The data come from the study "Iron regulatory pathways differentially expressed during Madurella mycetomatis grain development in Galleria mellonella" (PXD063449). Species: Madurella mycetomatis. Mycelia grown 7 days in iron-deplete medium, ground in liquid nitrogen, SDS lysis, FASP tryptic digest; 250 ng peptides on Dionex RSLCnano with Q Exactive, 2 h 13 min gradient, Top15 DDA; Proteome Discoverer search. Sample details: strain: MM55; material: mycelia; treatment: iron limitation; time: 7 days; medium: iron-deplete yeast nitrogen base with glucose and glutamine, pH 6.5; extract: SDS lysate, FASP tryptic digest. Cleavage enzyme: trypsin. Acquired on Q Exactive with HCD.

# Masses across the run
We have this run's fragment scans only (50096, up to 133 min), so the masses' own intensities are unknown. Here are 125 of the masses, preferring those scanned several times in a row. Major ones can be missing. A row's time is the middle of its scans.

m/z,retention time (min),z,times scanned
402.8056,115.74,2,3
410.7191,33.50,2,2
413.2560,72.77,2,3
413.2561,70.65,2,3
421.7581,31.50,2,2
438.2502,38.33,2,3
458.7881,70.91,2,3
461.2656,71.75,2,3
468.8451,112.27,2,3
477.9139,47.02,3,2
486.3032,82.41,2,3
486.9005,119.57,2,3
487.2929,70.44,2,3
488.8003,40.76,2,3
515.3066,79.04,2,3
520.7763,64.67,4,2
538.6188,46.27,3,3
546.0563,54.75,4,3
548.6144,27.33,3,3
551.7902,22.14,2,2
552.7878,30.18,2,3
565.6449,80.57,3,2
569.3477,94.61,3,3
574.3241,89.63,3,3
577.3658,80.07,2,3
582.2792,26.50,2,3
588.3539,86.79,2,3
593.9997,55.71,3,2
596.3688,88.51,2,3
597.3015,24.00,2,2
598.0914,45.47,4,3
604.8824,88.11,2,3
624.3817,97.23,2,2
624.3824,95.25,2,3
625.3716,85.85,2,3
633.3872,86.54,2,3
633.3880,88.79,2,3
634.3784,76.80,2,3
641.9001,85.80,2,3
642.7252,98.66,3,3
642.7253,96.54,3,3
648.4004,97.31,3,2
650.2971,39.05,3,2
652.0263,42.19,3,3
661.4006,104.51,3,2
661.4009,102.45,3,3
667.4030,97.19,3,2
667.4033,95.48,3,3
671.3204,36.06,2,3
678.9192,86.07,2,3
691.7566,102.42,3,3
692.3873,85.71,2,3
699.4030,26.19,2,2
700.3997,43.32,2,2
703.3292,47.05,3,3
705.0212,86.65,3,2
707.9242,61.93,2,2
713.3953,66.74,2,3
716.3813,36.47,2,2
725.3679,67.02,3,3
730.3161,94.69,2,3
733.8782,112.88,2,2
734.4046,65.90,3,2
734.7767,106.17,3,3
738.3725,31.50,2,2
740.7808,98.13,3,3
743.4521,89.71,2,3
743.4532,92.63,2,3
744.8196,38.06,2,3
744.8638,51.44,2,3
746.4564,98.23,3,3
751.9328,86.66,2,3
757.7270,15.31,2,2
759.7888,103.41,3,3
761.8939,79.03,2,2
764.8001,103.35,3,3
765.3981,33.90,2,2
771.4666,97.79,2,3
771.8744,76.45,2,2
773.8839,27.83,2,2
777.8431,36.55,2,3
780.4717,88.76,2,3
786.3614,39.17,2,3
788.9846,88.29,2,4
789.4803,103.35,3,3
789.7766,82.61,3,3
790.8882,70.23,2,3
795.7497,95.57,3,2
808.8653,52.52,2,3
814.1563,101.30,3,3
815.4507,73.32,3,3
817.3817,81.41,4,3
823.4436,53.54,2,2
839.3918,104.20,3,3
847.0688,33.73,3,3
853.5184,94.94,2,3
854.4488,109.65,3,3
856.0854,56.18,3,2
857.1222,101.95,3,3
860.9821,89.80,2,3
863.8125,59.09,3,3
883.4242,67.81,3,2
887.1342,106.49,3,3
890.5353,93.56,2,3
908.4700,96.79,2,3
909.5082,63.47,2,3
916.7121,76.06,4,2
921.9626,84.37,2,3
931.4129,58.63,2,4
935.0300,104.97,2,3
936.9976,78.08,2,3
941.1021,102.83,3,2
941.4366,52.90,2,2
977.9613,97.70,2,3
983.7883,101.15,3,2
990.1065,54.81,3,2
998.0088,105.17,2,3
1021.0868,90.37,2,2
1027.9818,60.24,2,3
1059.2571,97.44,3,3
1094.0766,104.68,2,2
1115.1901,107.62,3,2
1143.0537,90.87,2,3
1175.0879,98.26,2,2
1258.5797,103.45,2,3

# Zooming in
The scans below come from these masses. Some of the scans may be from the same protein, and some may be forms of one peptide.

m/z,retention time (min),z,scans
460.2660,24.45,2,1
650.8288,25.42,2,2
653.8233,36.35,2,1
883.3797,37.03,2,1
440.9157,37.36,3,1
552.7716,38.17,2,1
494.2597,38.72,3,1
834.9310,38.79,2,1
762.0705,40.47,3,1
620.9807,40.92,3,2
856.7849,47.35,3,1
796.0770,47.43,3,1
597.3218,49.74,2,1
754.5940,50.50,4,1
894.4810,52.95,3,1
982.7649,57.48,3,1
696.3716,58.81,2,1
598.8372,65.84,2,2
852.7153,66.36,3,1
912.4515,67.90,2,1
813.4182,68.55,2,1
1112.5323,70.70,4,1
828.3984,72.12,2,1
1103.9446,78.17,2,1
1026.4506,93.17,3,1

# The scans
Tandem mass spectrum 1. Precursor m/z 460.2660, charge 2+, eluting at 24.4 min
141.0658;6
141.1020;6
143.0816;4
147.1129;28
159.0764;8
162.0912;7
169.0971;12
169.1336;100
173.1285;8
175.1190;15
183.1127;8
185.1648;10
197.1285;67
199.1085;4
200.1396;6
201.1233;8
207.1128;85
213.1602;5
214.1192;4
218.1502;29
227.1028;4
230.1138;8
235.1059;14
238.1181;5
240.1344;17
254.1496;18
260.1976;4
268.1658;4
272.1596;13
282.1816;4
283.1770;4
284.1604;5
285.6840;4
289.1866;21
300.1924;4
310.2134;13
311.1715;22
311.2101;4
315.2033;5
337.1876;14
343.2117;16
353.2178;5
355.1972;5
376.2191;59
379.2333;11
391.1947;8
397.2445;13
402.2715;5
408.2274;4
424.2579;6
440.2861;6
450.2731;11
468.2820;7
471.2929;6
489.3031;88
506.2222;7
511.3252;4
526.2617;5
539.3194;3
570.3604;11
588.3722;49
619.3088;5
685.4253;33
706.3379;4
Fragment ions:
147.1129	y1
218.1502	y2
289.1866	y3
376.2191	y4
489.3031	y5
588.3722	y6
685.4253	y7
343.2117	y7++
235.1059	b2
200.1396	y2-H2O
201.1233	y2-NH3
272.1596	y3-NH3
471.2929	y5-H2O
570.3604	y6-H2O
285.6840	y6-H2O++
207.1128	a2
141.0658	SA-H2O internal
141.1020	AP-CO internal
143.0816	AA internal
159.0764	SA internal
169.0971	AP internal
169.1336	PV-CO internal
185.1648	VI-CO internal
197.1285	PV internal
213.1602	VI internal
230.1138	SAA internal
268.1658	APV internal
282.1816	VIS-H2O internal
300.1924	VIS internal
310.2134	PVI internal
397.2445	PVIS internal
468.2820	PVISA internal
539.3194	PVISAA internal
Candidates, best first:
1. YAPVISAAK (99%)
Protein: Tubulin alpha chain (MMYC01_205022, A0A175W120)

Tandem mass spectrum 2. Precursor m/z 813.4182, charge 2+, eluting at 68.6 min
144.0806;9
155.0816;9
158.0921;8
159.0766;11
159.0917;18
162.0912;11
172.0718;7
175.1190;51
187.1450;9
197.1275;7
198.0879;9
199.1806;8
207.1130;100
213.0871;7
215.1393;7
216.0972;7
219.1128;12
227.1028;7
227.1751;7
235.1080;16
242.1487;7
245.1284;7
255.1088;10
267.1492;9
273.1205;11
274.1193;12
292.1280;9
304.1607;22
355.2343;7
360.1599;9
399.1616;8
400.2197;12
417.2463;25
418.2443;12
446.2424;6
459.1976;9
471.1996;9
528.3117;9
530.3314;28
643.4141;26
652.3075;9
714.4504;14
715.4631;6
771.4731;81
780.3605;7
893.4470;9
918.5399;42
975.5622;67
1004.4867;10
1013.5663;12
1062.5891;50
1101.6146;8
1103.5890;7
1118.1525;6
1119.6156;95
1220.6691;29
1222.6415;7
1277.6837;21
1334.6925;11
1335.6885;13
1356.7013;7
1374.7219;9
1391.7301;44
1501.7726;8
Fragment ions:
175.1190	y1
304.1607	y2
417.2463	y3
530.3314	y4
643.4141	y5
714.4504	y6
771.4731	y7
918.5399	y8
975.5622	y9
1062.5891	y10
1119.6156	y11
1220.6691	y12
1277.6837	y13
1391.7301	y15
235.1080	b2
292.1280	b3
158.0921	y1-NH3
400.2197	y3-NH3
1101.6146	y11-H2O
274.1193	b3-H2O
207.1130	a2
159.0766	GT internal
172.0718	GGG internal
198.0879	GGT-H2O internal
199.1806	LL-CO internal
216.0972	GGT internal
227.1751	LL internal
242.1487	GAL internal
273.1205	GGGT internal
355.2343	GALL internal
Candidates, best first:
1. SFGGGTGSGFGALLLER (99%)
Protein: Tubulin alpha chain (MMYC01_205022, A0A175W120)

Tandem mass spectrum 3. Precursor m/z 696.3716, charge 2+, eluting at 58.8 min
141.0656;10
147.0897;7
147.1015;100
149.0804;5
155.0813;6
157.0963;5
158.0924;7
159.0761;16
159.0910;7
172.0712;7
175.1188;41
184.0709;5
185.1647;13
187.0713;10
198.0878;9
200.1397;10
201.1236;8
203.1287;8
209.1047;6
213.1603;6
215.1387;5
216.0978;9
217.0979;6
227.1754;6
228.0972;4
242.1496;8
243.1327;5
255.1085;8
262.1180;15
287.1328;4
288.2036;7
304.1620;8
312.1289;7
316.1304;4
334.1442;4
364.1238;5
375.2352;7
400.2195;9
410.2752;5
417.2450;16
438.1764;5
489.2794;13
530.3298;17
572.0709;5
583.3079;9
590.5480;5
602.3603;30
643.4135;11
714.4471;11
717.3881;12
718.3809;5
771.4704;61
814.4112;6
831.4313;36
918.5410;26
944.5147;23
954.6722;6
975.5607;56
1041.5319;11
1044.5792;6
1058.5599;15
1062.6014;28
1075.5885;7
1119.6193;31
Against scan 2, the neutral mass is about 234.09 Da lighter. Shared peaks include scan 2's y4, y5, y6, y7, y8, y9, y10 and y11.
Fragment ions:
175.1188	y1
304.1620	y2
417.2450	y3
530.3298	y4
643.4135	y5
714.4471	y6
771.4704	y7
918.5410	y8
975.5607	y9
1062.6014	y10
1119.6193	y11
172.0712	b3
158.0924	y1-NH3
287.1328	y2-NH3
400.2195	y3-NH3
1044.5792	y10-H2O
255.1085	b4-H2O
312.1289	b5-H2O
141.0656	GT-H2O internal
159.0761	GT internal
198.0878	GGT-H2O internal
215.1387	LE-CO internal
216.0978	GGT internal
227.1754	LL internal
242.1496	GAL internal
243.1327	LE internal
262.1180	GFG internal
Candidates, best first:
1. GGGTGSGFGALLLER (90%)
Protein: Tubulin alpha chain (MMYC01_205022, A0A175W120)

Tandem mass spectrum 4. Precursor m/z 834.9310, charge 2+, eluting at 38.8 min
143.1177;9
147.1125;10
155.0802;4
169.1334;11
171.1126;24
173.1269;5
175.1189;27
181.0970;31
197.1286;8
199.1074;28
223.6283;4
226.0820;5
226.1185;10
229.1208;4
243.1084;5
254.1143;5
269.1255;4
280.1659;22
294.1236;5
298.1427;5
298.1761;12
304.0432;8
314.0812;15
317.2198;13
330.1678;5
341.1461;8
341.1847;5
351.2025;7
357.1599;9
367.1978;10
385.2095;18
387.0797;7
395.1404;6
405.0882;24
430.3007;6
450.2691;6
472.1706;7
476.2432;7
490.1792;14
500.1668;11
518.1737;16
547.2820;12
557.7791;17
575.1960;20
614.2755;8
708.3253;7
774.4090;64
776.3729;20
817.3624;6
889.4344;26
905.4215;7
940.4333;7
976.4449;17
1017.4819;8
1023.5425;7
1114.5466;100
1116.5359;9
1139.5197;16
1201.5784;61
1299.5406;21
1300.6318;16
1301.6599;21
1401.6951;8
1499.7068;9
Fragment ions:
175.1189	y1
476.2432	y4
547.2820	y5
774.4090	y8
889.4344	y9
1114.5466	y11
557.7791	y11++
1201.5784	y12
1401.6951	y14
171.1126	b2
351.2025	b4-H2O
450.2691	b5-H2O
143.1177	a2
169.1334	VP-CO internal
181.0970	PT-H2O internal
197.1286	VP internal
199.1074	PT internal
226.1185	PQ internal
280.1659	VPT-H2O internal
298.1761	VPT internal
341.1461	PQD internal
385.2095	PTVS internal
Candidates, best first:
1. AVPTVSPQDGGLASVDR (99%)
Protein: Tubulin alpha chain (MMYC01_205022, A0A175W120)

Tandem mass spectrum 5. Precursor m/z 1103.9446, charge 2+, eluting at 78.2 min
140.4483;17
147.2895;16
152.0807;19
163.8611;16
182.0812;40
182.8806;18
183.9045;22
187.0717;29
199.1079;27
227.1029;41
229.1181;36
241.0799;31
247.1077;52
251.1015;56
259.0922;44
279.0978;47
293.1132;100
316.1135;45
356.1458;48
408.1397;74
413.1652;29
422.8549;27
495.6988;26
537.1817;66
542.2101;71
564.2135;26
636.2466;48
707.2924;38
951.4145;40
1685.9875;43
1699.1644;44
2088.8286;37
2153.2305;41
Fragment ions:
182.0812	y1
279.0978	b2
408.1397	b3
537.1817	b4
636.2466	b5
707.2924	b6
293.1132	y2-H2O
251.1015	a2
316.1135	EEG internal
356.1458	EPE internal
413.1652	PEEG internal
542.2101	PEEGE internal
Candidates, best first:
1. DYEEVAADSFEPEEGEVEY (90%)
Protein: Tubulin alpha chain (MMYC01_205022, A0A175W120)

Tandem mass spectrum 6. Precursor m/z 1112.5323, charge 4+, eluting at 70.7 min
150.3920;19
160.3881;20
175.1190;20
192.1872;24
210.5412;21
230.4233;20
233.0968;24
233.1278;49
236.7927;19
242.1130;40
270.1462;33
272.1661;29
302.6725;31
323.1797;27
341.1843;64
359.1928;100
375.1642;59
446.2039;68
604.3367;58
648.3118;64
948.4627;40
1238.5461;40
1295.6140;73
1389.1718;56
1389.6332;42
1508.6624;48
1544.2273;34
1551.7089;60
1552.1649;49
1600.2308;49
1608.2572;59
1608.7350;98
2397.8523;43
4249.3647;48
Fragment ions:
175.1190	y1
604.3367	y4
302.6725	y4++
1295.6140	y10
648.3118	y10++
1238.5461	y20++
1551.7089	y26++
1608.2572	y27++
359.1928	b4
270.1462	b3-H2O
341.1843	b4-H2O
375.1642	PYN internal
446.2039	PYNA internal
Candidates, best first:
1. VSTAVVEPYNAVLSTHSTIENSDC[+57.0215]TFLVDNEAVYDIC[+57.0215]RR selected as M+2 (60%)
Protein: Tubulin alpha chain (MMYC01_205022, A0A175W120), if the peptide is right

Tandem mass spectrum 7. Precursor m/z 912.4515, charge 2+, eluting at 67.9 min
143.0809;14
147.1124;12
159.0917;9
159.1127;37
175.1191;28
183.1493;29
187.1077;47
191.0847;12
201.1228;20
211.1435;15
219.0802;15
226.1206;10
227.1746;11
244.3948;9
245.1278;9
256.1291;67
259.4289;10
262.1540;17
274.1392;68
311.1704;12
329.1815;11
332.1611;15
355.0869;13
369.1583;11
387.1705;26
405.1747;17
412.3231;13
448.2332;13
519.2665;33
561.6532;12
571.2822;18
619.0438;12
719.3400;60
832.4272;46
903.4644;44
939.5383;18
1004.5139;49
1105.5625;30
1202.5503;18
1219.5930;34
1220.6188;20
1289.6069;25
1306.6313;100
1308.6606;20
Fragment ions:
175.1191	y1
262.1540	y2
448.2332	y3
519.2665	y4
832.4272	y7
903.4644	y8
1004.5139	y9
1219.5930	y11
1306.6313	y12
187.1077	b2
274.1392	b3
405.1747	b4
719.3400	b7
1105.5625	b11
245.1278	y2-NH3
1289.6069	y12-NH3
256.1291	b3-H2O
387.1705	b4-H2O
159.1127	a2
191.0847	SM-CO internal
201.1228	LS internal
219.0802	SM internal
332.1611	SML internal
159.0917	Imm-W
Candidates, best first:
1. SVSMLSNTTAIAEAWSR (99%)
Protein: Tubulin alpha chain (MMYC01_205022, A0A175W120)

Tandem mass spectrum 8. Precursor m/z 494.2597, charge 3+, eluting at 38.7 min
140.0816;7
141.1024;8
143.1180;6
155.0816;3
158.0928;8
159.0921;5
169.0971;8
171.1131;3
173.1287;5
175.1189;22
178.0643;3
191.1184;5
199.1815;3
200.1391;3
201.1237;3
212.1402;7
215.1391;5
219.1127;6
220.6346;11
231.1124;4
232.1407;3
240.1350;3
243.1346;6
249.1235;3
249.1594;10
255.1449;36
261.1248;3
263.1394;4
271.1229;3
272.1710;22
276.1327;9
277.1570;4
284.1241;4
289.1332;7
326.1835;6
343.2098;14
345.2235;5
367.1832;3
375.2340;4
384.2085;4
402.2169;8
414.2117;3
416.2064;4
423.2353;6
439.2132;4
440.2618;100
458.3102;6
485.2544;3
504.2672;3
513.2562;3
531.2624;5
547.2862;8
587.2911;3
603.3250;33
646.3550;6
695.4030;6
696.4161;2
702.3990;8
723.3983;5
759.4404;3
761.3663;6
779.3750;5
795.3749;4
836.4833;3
Fragment ions:
175.1189	y1
272.1710	y2
343.2098	y3
440.2618	y4
220.6346	y4++
603.3250	y5
702.3990	y6
289.1332	b2
402.2169	b3
531.2624	b4
779.3750	b6
158.0928	y1-NH3
255.1449	y2-NH3
326.1835	y3-NH3
423.2353	y4-NH3
271.1229	b2-H2O
384.2085	b3-H2O
761.3663	b6-H2O
141.1024	PA-CO internal
169.0971	PA internal
173.1287	TV-CO internal
201.1237	TV internal
215.1391	LE-CO internal
231.1124	FT-H2O internal
243.1346	LE internal
249.1235	FT internal
261.1248	YP internal
263.1394	VY internal
Candidates, best first:
1. C[+57.0215]KLEFTVYPAPR (99%)
Protein: Tubulin alpha chain (MMYC01_205022, A0A175W120)

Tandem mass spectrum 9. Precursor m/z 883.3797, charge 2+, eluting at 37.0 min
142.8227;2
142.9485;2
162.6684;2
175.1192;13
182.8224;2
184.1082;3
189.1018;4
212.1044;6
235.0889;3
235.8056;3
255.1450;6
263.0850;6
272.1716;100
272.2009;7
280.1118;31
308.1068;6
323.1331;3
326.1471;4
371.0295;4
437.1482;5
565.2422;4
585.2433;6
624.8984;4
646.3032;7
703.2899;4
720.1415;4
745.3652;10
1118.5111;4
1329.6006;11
Fragment ions:
175.1192	y1
272.1716	y2
646.3032	y5
745.3652	y6
1118.5111	y9
1329.6006	y11
308.1068	b2
437.1482	b3
255.1450	y2-NH3
280.1118	a2
184.1082	PN-CO internal
212.1044	PN internal
326.1471	PNN internal
585.2433	PNNQM internal
Candidates, best first:
1. C[+57.0215]FEPNNQMVVC[+57.0215]DPR (99%)
Protein: Tubulin alpha chain (MMYC01_205022, A0A175W120)

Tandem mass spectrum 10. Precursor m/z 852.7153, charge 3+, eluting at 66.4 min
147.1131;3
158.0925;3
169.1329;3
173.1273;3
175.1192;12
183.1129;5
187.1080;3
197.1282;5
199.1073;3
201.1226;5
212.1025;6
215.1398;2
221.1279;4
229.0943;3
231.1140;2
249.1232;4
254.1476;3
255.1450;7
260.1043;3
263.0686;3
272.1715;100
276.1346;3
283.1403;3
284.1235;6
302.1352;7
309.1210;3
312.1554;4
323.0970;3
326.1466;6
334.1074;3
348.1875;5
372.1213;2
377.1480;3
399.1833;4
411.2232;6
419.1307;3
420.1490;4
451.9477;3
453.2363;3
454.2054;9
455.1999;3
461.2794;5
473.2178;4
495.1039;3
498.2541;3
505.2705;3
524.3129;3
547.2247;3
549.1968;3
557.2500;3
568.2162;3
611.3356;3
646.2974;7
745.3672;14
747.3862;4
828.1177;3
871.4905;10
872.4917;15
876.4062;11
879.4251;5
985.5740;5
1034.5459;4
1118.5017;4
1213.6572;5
Relative to scan 9, the neutral mass is about 790.38 Da heavier. The peaks in common include scan 9's y1, y2, y5, y6 and y9.
Fragment ions:
175.1192	y1
272.1715	y2
547.2247	y4
646.2974	y5
745.3672	y6
876.4062	y7
1118.5017	y9
187.1080	b2
302.1352	b3
158.0925	y1-NH3
255.1450	y2-NH3
284.1235	b3-H2O
498.2541	b5-H2O
197.1282	LT-H2O internal
212.1025	PN internal
215.1398	LT internal
221.1279	TF-CO internal
229.0943	NN internal
231.1140	MV internal
249.1232	TF internal
260.1043	QM internal
276.1346	FQ internal
326.1466	PNN internal
454.2054	PNNQ internal
473.2178	NQMV internal
Candidates, best first:
1. VSDLTFQC[+57.0215]FEPNNQMVVC[+57.0215]DPR (90%)
Protein: Tubulin alpha chain (MMYC01_205022, A0A175W120)

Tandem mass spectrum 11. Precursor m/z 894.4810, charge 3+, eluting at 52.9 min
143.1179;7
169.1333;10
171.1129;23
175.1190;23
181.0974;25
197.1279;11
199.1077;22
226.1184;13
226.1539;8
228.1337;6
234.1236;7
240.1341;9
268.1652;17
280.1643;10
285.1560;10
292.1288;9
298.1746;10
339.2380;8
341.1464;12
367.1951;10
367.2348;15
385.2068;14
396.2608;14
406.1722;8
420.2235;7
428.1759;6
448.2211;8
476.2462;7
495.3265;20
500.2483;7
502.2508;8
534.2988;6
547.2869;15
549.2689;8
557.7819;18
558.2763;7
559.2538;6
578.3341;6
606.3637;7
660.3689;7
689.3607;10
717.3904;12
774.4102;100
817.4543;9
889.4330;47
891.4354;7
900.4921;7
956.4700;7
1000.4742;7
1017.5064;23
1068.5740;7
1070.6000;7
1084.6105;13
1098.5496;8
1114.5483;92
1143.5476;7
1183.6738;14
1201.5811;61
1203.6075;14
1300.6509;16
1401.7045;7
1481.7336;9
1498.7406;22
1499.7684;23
Against scan 4, the neutral mass is about 1012.57 Da heavier. Shared peaks include that scan's y4, y5, y8, y9, y11, y11++, y12 and y14. Moved by the same mass: scan 4's b2 to 1183.6738 (b11 here).
Fragment ions:
175.1190	y1
476.2462	y4
547.2869	y5
660.3689	y6
717.3904	y7
774.4102	y8
889.4330	y9
1017.5064	y10
1114.5483	y11
557.7819	y11++
1201.5811	y12
1300.6509	y13
1401.7045	y14
1498.7406	y15
171.1129	b2
689.3607	b6
817.4543	b7
1084.6105	b10
1183.6738	b11
1000.4742	y10-NH3
500.2483	y10-H2O++
549.2689	y11-NH3++
1481.7336	y15-NH3
534.2988	b10-NH3++
143.1179	a2
169.1333	PV-CO internal
181.0974	PT-H2O internal
197.1279	PV internal
199.1077	PT internal
226.1184	PQ internal
226.1539	KP internal
228.1337	IN internal
268.1652	PVA internal
280.1643	VPT-H2O internal
285.1560	GIN internal
292.1288	YQ internal
298.1746	VPT internal
341.1464	PQD internal
367.2348	PVAV internal
385.2068	PTVS internal
396.2608	KPVA internal
406.1722	NYQ internal
420.2235	YQK internal
428.1759	SPQD internal
448.2211	GINY internal
Candidates, best first:
1. IGINYQKPVAVPTVSPQDGGLASVDR (99%)
Protein: Tubulin alpha chain (MMYC01_205022, A0A175W120)

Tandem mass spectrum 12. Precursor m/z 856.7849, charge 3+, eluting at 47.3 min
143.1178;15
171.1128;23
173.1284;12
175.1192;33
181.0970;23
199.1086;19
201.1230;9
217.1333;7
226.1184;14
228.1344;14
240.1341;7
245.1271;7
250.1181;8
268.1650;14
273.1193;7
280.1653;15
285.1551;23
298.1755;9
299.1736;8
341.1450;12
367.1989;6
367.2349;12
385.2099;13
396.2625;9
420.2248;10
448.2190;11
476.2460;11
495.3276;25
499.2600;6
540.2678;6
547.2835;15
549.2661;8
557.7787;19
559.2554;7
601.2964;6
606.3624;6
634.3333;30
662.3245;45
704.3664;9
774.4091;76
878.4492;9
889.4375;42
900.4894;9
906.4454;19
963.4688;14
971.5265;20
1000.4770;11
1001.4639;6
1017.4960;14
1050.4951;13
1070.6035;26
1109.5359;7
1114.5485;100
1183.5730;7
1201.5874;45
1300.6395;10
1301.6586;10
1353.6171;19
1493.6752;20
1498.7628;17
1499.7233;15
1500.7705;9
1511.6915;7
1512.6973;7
Compared with scan 11, this peptide measures about 113.09 Da lighter. Shared peaks include that scan's y8, y9, y10, y11, y11++, y12, y13 and y15. Moved by the same mass: that scan's b7 to 704.3664 (b6 here), b10 to 971.5265 (b9 here), b11 to 1070.6035 (b10 here).
Fragment ions:
175.1192	y1
476.2460	y4
547.2835	y5
774.4091	y8
889.4375	y9
1017.4960	y10
1114.5485	y11
557.7787	y11++
1201.5874	y12
601.2964	y12++
1300.6395	y13
1498.7628	y15
171.1128	b2
285.1551	b3
448.2190	b4
704.3664	b6
900.4894	b8
971.5265	b9
1070.6035	b10
273.1193	y2-NH3
1000.4770	y10-NH3
549.2661	y11-NH3++
1183.5730	y12-H2O
559.2554	b5-NH3
143.1178	a2
420.2248	a4
173.1284	TV-CO internal
181.0970	PT-H2O internal
199.1086	PT internal
201.1230	TV internal
226.1184	PQ internal
228.1344	IN internal
268.1650	PVA internal
280.1653	VPT-H2O internal
298.1755	VPT internal
299.1736	GGLA internal
341.1450	PQD internal
367.2349	PVAV internal
385.2099	PTVS internal
396.2625	KPVA internal
Candidates, best first:
1. GINYQKPVAVPTVSPQDGGLASVDR (99%)
Protein: Tubulin alpha chain (MMYC01_205022, A0A175W120)

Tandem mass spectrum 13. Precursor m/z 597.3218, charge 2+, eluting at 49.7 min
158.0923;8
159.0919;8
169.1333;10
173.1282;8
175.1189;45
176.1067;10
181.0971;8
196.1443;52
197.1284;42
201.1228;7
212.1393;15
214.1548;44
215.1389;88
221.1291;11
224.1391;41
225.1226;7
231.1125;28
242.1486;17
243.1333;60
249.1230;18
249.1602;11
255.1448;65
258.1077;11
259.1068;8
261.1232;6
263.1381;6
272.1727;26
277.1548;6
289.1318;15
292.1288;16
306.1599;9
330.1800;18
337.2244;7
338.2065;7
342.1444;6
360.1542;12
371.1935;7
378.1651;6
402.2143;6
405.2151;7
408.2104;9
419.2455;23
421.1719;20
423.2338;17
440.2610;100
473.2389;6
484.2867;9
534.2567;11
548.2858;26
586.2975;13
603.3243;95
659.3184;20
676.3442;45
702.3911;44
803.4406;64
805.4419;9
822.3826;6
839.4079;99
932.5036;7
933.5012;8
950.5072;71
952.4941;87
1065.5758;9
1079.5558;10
Fragment ions:
175.1189	y1
272.1727	y2
440.2610	y4
603.3243	y5
702.3911	y6
803.4406	y7
950.5072	y8
1079.5558	y9
243.1333	b2
158.0923	y1-NH3
255.1448	y2-NH3
423.2338	y4-NH3
586.2975	y5-NH3
932.5036	y8-H2O
225.1226	b2-H2O
473.2389	b4-H2O
215.1389	a2
173.1282	TV-CO internal
201.1228	TV internal
221.1291	FT-CO internal
231.1125	FT-H2O internal
249.1230	FT internal
261.1232	YP internal
263.1381	VY internal
360.1542	EFT-H2O internal
378.1651	EFT internal
933.5012	y8-H2O iso1
Candidates, best first:
1. LEFTVYPAPR selected as M+1 (99%)
Protein: Tubulin alpha chain (MMYC01_205022, A0A175W120)

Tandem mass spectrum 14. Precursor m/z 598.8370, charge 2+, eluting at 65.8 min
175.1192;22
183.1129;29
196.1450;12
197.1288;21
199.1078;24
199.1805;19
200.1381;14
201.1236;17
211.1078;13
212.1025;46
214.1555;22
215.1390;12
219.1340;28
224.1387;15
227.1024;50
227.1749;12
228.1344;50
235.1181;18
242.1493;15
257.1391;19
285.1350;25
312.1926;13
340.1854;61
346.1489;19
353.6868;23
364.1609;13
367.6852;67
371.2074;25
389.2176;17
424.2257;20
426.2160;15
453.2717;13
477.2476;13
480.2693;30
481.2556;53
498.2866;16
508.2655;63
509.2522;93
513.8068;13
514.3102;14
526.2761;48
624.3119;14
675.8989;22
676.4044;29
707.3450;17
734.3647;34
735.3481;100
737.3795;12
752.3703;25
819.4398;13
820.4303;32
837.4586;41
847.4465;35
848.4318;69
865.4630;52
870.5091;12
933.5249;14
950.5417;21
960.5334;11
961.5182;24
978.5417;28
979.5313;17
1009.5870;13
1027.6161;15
Fragment ions:
219.1340	y2
242.1493	b2
389.2176	b3
526.2761	b4
752.3703	b6
865.4630	b7
978.5417	b8
201.1236	y2-H2O
224.1387	b2-H2O
371.2074	b3-H2O
508.2655	b4-H2O
509.2522	b4-NH3
734.3647	b6-H2O
735.3481	b6-NH3
367.6852	b6-H2O++
847.4465	b7-H2O
848.4318	b7-NH3
424.2257	b7-H2O++
960.5334	b8-H2O
961.5182	b8-NH3
481.2556	b8-NH3++
214.1555	a2
837.4586	a7
950.5417	a8
199.1078	PE-CO internal
199.1805	LL-CO internal
227.1024	PE internal
227.1749	LL internal
235.1181	HP internal
257.1391	FH-CO internal
285.1350	FH internal
340.1854	PEL internal
346.1489	HPE-H2O internal
364.1609	HPE internal
453.2717	PELL internal
477.2476	HPEL internal
Candidates, best first:
1. QLFHPELLIS (99%)
Protein: Tubulin alpha chain (MMYC01_205022, A0A175W120)

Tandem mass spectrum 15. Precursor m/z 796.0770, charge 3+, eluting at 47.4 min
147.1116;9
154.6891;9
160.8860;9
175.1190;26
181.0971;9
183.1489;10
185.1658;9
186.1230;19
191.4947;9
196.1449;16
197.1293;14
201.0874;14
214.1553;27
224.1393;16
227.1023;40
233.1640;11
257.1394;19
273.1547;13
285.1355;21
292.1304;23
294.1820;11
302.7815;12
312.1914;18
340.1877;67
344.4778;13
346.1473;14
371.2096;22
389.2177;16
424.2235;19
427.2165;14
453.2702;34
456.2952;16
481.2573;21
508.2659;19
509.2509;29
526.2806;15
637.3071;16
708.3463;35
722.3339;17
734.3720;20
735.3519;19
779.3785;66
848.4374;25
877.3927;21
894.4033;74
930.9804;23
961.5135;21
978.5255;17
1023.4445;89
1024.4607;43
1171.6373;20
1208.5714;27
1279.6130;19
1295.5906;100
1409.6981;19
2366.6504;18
Compared with scan 14, the neutral mass is about 1189.55 Da heavier. Recurring here: scan 14's b3, b4 and b8.
Fragment ions:
175.1190	y1
637.3071	y5
708.3463	y6
779.3785	y7
894.4033	y8
1023.4445	y9
1208.5714	y11
1295.5906	y12
930.9804	y17++
389.2177	b3
526.2806	b4
978.5255	b8
877.3927	y8-NH3
224.1393	b2-H2O
371.2096	b3-H2O
508.2659	b4-H2O
509.2509	b4-NH3
734.3720	b6-H2O
735.3519	b6-NH3
848.4374	b7-NH3
424.2235	b7-H2O++
961.5135	b8-NH3
481.2573	b8-NH3++
214.1553	a2
186.1230	GK internal
227.1023	PE internal
257.1394	FH-CO internal
273.1547	SGK internal
285.1355	FH internal
340.1877	PEL internal
453.2702	PELL internal
Candidates, best first:
1. QLFHPELLISGKEDAANNYAR (99%)
Protein: Tubulin alpha chain (MMYC01_205022, A0A175W120)

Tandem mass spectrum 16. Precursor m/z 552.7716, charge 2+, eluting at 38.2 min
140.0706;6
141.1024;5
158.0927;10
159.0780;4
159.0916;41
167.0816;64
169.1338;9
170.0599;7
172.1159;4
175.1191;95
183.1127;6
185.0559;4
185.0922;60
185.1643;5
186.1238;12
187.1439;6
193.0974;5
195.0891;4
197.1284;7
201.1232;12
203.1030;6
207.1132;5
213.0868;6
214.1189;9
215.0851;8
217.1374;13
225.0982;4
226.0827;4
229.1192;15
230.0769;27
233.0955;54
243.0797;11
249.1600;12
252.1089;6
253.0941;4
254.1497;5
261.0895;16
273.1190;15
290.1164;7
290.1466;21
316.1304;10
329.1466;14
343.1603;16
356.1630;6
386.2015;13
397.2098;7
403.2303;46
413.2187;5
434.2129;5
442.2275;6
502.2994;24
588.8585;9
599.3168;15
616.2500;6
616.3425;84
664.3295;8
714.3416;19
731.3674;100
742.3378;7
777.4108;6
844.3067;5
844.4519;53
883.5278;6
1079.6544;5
Fragment ions:
175.1191	y1
290.1466	y2
403.2303	y3
502.2994	y4
616.3425	y5
731.3674	y6
844.4519	y7
261.0895	b2
158.0927	y1-NH3
273.1190	y2-NH3
386.2015	y3-NH3
599.3168	y5-NH3
714.3416	y6-NH3
243.0797	b2-H2O
356.1630	b3-H2O
233.0955	a2
186.1238	NV-CO internal
201.1232	ID-CO internal
214.1189	NV internal
229.1192	ID internal
230.0769	DN internal
329.1466	DNV internal
343.1603	IDN internal
442.2275	IDNV internal
Candidates, best first:
1. EMIDNVIDR (99%)
Protein: Tubulin alpha chain (MMYC01_205022, A0A175W120)

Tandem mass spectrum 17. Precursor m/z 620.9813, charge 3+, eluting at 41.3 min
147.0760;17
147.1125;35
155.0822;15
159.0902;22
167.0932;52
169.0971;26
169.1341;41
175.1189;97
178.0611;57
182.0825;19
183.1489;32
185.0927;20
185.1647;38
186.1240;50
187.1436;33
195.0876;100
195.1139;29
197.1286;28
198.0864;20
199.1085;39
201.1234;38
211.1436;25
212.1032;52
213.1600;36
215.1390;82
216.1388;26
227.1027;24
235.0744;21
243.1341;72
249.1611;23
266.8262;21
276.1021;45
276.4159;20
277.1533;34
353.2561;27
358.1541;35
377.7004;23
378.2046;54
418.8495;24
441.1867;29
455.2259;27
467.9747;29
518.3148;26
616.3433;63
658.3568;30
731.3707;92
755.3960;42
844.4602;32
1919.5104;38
Relative to scan 16, this peptide measures about 756.39 Da heavier. Shared peaks include scan 16's y1, y5, y6 and y7.
Fragment ions:
175.1189	y1
616.3433	y5
731.3707	y6
844.4602	y7
195.0876	b2
358.1541	b3
441.1867	b4-H2O
167.0932	a2
378.2046	YTI internal
Candidates, best first:
1. GHYTIGKEMIDNVIDR (90%)
Protein: Tubulin alpha chain (MMYC01_205022, A0A175W120)

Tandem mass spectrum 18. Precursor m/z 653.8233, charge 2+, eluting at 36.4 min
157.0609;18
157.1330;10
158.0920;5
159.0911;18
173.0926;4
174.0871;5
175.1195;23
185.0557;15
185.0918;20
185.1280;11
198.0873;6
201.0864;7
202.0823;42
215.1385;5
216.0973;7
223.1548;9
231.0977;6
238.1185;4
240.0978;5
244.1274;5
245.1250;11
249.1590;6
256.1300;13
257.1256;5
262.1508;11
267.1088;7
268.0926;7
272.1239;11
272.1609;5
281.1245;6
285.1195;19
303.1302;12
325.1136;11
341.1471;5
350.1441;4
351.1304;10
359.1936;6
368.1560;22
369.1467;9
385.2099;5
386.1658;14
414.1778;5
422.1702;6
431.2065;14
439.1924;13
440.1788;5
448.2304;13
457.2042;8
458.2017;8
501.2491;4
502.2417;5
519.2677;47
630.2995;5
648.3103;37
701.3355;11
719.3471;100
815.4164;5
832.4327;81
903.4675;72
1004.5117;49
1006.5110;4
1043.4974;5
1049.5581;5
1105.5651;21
Against scan 7, this peptide measures about 517.26 Da lighter. The peaks in common include scan 7's y1, y2, y3, y4, y7, y8 and y9. Shifted by that mass: that scan's b7 to 202.0823 (b2 here).
Fragment ions:
175.1195	y1
262.1508	y2
448.2304	y3
519.2677	y4
648.3103	y5
719.3471	y6
832.4327	y7
903.4675	y8
1004.5117	y9
1105.5651	y10
202.0823	b2
303.1302	b3
158.0920	y1-NH3
245.1250	y2-NH3
431.2065	y3-NH3
502.2417	y4-NH3
630.2995	y5-H2O
701.3355	y6-H2O
185.0557	b2-NH3
285.1195	b3-H2O
386.1658	b4-H2O
457.2042	b5-H2O
174.0871	a2
157.1330	AI-CO internal
173.0926	TA internal
185.1280	AI internal
198.0873	NT-H2O internal
201.0864	AE internal
216.0973	NT internal
272.1239	AEA internal
385.2099	AIAE internal
458.2017	AEAW internal
159.0911	Imm-W
Candidates, best first:
1. SNTTAIAEAWSR (99%)
Protein: Tubulin alpha chain (MMYC01_205022, A0A175W120)

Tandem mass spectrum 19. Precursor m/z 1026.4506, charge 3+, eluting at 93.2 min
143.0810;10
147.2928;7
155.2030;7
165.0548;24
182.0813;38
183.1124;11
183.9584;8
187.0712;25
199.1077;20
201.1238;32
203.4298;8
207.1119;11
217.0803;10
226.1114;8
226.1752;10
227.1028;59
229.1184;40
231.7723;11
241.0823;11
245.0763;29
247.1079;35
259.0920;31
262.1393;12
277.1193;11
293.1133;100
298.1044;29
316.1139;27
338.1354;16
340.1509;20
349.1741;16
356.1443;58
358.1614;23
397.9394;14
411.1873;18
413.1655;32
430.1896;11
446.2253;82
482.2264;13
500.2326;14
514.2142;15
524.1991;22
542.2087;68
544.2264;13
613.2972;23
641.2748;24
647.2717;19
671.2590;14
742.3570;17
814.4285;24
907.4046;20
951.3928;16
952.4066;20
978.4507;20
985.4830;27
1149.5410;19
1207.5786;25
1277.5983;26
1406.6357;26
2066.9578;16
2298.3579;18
Fragment ions:
182.0813	y1
951.3928	y8
245.0763	b2
358.1614	b3
500.2326	b5
742.3570	b7
985.4830	b9
1277.5983	b11
1406.6357	b12
293.1133	y2-H2O
340.1509	b3-H2O
411.1873	b4-H2O
482.2264	b5-H2O
217.0803	a2
298.1044	EEG-H2O internal
316.1139	EEG internal
338.1354	EPE-H2O internal
356.1443	EPE internal
413.1655	PEEG internal
542.2087	PEEGE internal
641.2748	PEEGEV internal
Candidates, best first:
1. EDLAALEKDYEEVAADSFEPEEGEVEY selected as M+1 (90%)
Protein: Tubulin alpha chain (MMYC01_205022, A0A175W120)

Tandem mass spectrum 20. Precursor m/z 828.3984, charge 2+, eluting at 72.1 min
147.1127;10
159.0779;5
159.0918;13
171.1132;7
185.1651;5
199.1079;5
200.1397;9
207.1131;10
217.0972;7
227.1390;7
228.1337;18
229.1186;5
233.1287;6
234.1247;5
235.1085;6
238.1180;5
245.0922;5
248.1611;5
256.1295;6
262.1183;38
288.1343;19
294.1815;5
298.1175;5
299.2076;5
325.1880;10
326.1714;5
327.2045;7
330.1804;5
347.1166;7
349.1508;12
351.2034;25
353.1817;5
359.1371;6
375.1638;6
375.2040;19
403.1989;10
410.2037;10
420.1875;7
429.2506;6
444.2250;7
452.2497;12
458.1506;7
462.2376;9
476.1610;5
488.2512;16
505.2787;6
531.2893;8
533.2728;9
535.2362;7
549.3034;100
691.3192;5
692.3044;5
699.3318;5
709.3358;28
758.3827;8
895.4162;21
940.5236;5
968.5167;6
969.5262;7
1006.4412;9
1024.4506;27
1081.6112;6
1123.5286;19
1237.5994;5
Fragment ions:
147.1127	y1
294.1815	y2
351.2034	y3
452.2497	y4
549.3034	y5
709.3358	y6
895.4162	y7
1024.4506	y8
1123.5286	y9
159.0779	b2
420.1875	b4
533.2728	b5
531.2893	y5-H2O
691.3192	y6-H2O
692.3044	y6-NH3
1006.4412	y8-H2O
288.1343	b3-H2O
505.2787	a5
171.1132	PT-CO internal
199.1079	PT internal
200.1397	NL-CO internal
207.1131	SF-CO internal
217.0972	SF-H2O internal
228.1337	NL internal
229.1186	VE internal
234.1247	FN-CO internal
235.1085	SF internal
238.1180	PTG-H2O internal
256.1295	PTG internal
262.1183	FN internal
327.2045	NLV internal
347.1166	WC[+57.0215] internal
349.1508	SFN internal
359.1371	C[+57.0215]PT internal
375.2040	FNL internal
403.1989	PTGF internal
458.1506	EWC[+57.0215]-H2O internal
462.2376	SFNL internal
476.1610	EWC[+57.0215] internal
159.0918	Imm-W
Candidates, best first:
1. ASFNLVEWC[+57.0215]PTGFK (99%)
Protein: Tubulin alpha chain (MMYC01_205022, A0A175W120)

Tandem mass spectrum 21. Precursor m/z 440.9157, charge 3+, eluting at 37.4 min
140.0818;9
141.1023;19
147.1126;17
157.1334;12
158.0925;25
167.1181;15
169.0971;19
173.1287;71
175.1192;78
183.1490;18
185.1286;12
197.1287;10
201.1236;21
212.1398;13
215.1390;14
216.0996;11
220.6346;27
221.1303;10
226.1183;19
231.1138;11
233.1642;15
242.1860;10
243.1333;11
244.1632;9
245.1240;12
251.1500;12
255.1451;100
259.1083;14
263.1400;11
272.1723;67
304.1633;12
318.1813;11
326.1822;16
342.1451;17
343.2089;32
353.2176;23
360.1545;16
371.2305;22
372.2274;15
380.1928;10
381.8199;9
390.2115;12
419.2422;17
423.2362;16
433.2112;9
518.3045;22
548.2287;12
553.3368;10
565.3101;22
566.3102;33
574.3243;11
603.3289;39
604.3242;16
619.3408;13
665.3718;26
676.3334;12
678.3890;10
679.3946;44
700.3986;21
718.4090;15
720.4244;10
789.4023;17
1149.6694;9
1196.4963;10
Relative to scan 8, the neutral mass is about 160.03 Da lighter. Shared peaks include scan 8's y1, y2, y3, y4++ and y5. Shifted by that mass: that scan's b3 to 242.1860 (b2 here), b4 to 371.2305 (b3 here), b6 to 619.3408 (b5 here).
Fragment ions:
175.1192	y1
272.1723	y2
343.2089	y3
220.6346	y4++
603.3289	y5
242.1860	b2
371.2305	b3
518.3045	b4
619.3408	b5
718.4090	b6
158.0925	y1-NH3
255.1451	y2-NH3
326.1822	y3-NH3
423.2362	y4-NH3
353.2176	b3-H2O
700.3986	b6-H2O
565.3101	b10-NH3++
141.1023	PA-CO internal
169.0971	PA internal
173.1287	TV-CO internal
201.1236	TV internal
215.1390	LE-CO internal
243.1333	LE internal
263.1400	VY internal
Candidates, best first:
1. KLEFTVYPAPR (99%)
Protein: Tubulin alpha chain (MMYC01_205022, A0A175W120)

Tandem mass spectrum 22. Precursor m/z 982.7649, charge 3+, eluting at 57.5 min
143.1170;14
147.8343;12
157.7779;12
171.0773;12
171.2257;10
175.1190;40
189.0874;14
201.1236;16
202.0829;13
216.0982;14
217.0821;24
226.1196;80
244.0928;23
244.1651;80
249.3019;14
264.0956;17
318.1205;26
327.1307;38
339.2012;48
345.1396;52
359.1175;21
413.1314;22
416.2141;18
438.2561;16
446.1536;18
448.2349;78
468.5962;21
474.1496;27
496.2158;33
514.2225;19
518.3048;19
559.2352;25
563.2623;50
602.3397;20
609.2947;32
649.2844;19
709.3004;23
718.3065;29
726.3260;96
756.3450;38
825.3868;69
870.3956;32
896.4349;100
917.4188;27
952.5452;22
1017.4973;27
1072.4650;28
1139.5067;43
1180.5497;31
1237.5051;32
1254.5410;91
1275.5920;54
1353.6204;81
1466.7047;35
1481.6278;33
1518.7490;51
Fragment ions:
175.1190	y1
448.2349	y3
563.2623	y4
726.3260	y5
825.3868	y6
896.4349	y7
1139.5067	y9
1254.5410	y10
1353.6204	y11
1466.7047	y12
189.0874	b2
514.2225	b5
756.3450	b7
870.3956	b8
1072.4650	b10
318.1205	y2-NH3
709.3004	y5-NH3
1237.5051	y10-NH3
171.0773	b2-H2O
496.2158	b5-H2O
609.2947	b6-H2O
202.0829	NS internal
216.0982	EN-CO internal
244.0928	EN internal
359.1175	DNE internal
446.1536	ENSD internal
Candidates, best first:
1. STHSTIENSDC[+57.0215]TFLVDNEAVYDIC[+57.0215]R (99%)
Protein: Tubulin alpha chain (MMYC01_205022, A0A175W120)

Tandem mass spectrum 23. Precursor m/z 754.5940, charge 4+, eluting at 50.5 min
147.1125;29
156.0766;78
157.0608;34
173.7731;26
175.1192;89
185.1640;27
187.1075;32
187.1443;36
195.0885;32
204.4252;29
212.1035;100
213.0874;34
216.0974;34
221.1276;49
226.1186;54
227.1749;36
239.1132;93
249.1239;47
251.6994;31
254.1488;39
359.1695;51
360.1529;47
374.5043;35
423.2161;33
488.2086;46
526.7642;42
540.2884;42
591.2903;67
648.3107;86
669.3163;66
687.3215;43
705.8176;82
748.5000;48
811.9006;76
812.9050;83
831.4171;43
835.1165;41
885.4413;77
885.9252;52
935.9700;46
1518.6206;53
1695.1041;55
Fragment ions:
175.1192	y1
526.7642	y8++
591.2903	y9++
648.3107	y10++
705.8176	y11++
811.9006	y13++
885.4413	y14++
935.9700	y15++
239.1132	b2
540.2884	b5
669.3163	b6
Candidates, best first:
1. THSTIENSDC[+57.0215]TFLVDNEAVYDIC[+57.0215]RR (90%)
Protein: Tubulin alpha chain (MMYC01_205022, A0A175W120)

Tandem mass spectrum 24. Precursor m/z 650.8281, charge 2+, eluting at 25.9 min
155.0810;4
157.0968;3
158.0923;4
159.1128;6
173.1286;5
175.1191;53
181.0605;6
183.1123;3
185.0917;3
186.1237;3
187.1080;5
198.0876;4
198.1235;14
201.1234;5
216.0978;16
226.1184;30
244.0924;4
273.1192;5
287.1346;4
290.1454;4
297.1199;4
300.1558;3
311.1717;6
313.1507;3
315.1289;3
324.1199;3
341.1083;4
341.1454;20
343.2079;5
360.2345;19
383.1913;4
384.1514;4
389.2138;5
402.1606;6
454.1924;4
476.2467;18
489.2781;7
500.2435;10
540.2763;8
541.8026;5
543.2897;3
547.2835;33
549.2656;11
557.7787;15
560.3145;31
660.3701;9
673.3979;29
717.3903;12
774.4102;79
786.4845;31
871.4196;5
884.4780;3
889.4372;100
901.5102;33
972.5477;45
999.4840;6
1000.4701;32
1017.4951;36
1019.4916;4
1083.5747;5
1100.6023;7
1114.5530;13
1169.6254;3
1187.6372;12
Against scan 4, the neutral mass is about 368.21 Da lighter. Shared peaks include scan 4's y1, y4, y5, y8, y9, y11 and y11++.
Fragment ions:
175.1191	y1
290.1454	y2
389.2138	y3
476.2467	y4
547.2835	y5
660.3701	y6
717.3903	y7
774.4102	y8
889.4372	y9
1017.4951	y10
1114.5530	y11
557.7787	y11++
187.1080	b2
158.0923	y1-NH3
273.1192	y2-NH3
871.4196	y9-H2O
999.4840	y10-H2O
1000.4701	y10-NH3
500.2435	y10-H2O++
549.2656	y11-NH3++
159.1128	a2
157.0968	SP-CO internal
185.0917	SP internal
198.1235	PQ-CO internal
216.0978	QD-CO internal
226.1184	PQ internal
244.0924	QD internal
313.1507	SPQ internal
341.1454	PQD internal
Candidates, best first:
1. VSPQDGGLASVDR (99%)
Protein: Tubulin alpha chain (MMYC01_205022, A0A175W120)

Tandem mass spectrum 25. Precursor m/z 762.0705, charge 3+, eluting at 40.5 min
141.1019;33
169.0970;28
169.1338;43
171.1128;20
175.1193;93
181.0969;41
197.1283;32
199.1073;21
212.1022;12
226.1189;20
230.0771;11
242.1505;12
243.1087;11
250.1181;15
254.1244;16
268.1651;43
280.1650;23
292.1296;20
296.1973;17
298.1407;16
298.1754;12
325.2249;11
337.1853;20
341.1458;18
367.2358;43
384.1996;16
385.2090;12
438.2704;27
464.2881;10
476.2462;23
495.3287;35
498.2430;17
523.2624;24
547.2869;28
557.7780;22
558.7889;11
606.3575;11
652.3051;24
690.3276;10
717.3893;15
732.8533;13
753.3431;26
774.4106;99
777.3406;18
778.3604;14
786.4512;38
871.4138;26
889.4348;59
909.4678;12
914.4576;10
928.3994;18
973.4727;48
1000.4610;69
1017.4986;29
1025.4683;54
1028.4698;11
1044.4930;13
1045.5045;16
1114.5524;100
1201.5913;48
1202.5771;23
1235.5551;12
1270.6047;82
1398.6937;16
Relative to scan 12, this peptide measures about 284.14 Da lighter. Recurring here: scan 12's y4, y5, y8, y9, y10, y11, y11++ and y12. Shifted by that mass: that scan's b10 to 786.4512 (b7 here).
Fragment ions:
175.1193	y1
476.2462	y4
547.2869	y5
717.3893	y7
774.4106	y8
889.4348	y9
1017.4986	y10
1114.5524	y11
557.7780	y11++
1201.5913	y12
292.1296	b2
786.4512	b7
1000.4610	y10-NH3
230.0771	DGG internal
242.1505	GLA internal
268.1651	PVA internal
280.1650	VPT-H2O internal
298.1754	VPT internal
325.2249	KPV internal
341.1458	PQD internal
367.2358	PVAV internal
385.2090	PTVS internal
464.2881	PVAVP internal
Candidates, best first:
1. YQKPVAVPTVSPQDGGLASVDR (99%)
Protein: Tubulin alpha chain (MMYC01_205022, A0A175W120)

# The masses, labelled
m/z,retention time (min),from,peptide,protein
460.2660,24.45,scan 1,YAPVISAAK,Tubulin alpha chain (A0A175W120)
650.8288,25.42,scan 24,VSPQDGGLASVDR,Tubulin alpha chain (A0A175W120)
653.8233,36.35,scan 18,SNTTAIAEAWSR,Tubulin alpha chain (A0A175W120)
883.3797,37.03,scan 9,C[+57.0215]FEPNNQMVVC[+57.0215]DPR,Tubulin alpha chain (A0A175W120)
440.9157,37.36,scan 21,KLEFTVYPAPR,Tubulin alpha chain (A0A175W120)
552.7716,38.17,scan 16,EMIDNVIDR,Tubulin alpha chain (A0A175W120)
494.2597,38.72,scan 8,C[+57.0215]KLEFTVYPAPR,Tubulin alpha chain (A0A175W120)
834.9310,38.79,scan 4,AVPTVSPQDGGLASVDR,Tubulin alpha chain (A0A175W120)
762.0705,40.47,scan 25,YQKPVAVPTVSPQDGGLASVDR,Tubulin alpha chain (A0A175W120)
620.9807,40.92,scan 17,GHYTIGKEMIDNVIDR,Tubulin alpha chain (A0A175W120)
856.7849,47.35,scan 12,GINYQKPVAVPTVSPQDGGLASVDR,Tubulin alpha chain (A0A175W120)
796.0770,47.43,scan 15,QLFHPELLISGKEDAANNYAR,Tubulin alpha chain (A0A175W120)
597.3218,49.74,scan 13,LEFTVYPAPR selected as M+1,Tubulin alpha chain (A0A175W120)
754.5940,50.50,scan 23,THSTIENSDC[+57.0215]TFLVDNEAVYDIC[+57.0215]RR,Tubulin alpha chain (A0A175W120)
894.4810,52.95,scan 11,IGINYQKPVAVPTVSPQDGGLASVDR,Tubulin alpha chain (A0A175W120)
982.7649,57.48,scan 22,STHSTIENSDC[+57.0215]TFLVDNEAVYDIC[+57.0215]R,Tubulin alpha chain (A0A175W120)
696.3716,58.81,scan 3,GGGTGSGFGALLLER,Tubulin alpha chain (A0A175W120)
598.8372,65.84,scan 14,QLFHPELLIS,Tubulin alpha chain (A0A175W120)
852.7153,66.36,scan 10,VSDLTFQC[+57.0215]FEPNNQMVVC[+57.0215]DPR,Tubulin alpha chain (A0A175W120)
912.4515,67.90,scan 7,SVSMLSNTTAIAEAWSR,Tubulin alpha chain (A0A175W120)
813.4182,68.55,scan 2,SFGGGTGSGFGALLLER,Tubulin alpha chain (A0A175W120)
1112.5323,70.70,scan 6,VSTAVVEPYNAVLSTHSTIENSDC[+57.0215]TFLVDNEAVYDIC[+57.0215]RR selected as M+2 (uncertain),"Tubulin alpha chain (A0A175W120), if the peptide is right"
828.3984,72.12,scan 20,ASFNLVEWC[+57.0215]PTGFK,Tubulin alpha chain (A0A175W120)
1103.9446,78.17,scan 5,DYEEVAADSFEPEEGEVEY,Tubulin alpha chain (A0A175W120)
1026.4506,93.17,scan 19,EDLAALEKDYEEVAADSFEPEEGEVEY selected as M+1,Tubulin alpha chain (A0A175W120)

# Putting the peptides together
- Scans 1, 2, 3, 4, 5, 7, 8, 9, 10, 11, 12, 13, 14, 15, 16, 17, 18, 19, 20, 21, 22, 23, 24 and 25: 24 peptides of Tubulin alpha chain (MMYC01_205022, A0A175W120). These scans cover residues 86-122, 141-157, 166-177, 191-216, 273-281, 289-309, 340-396 and 429-455 of its 455 residues. Scan 6 may belong here too.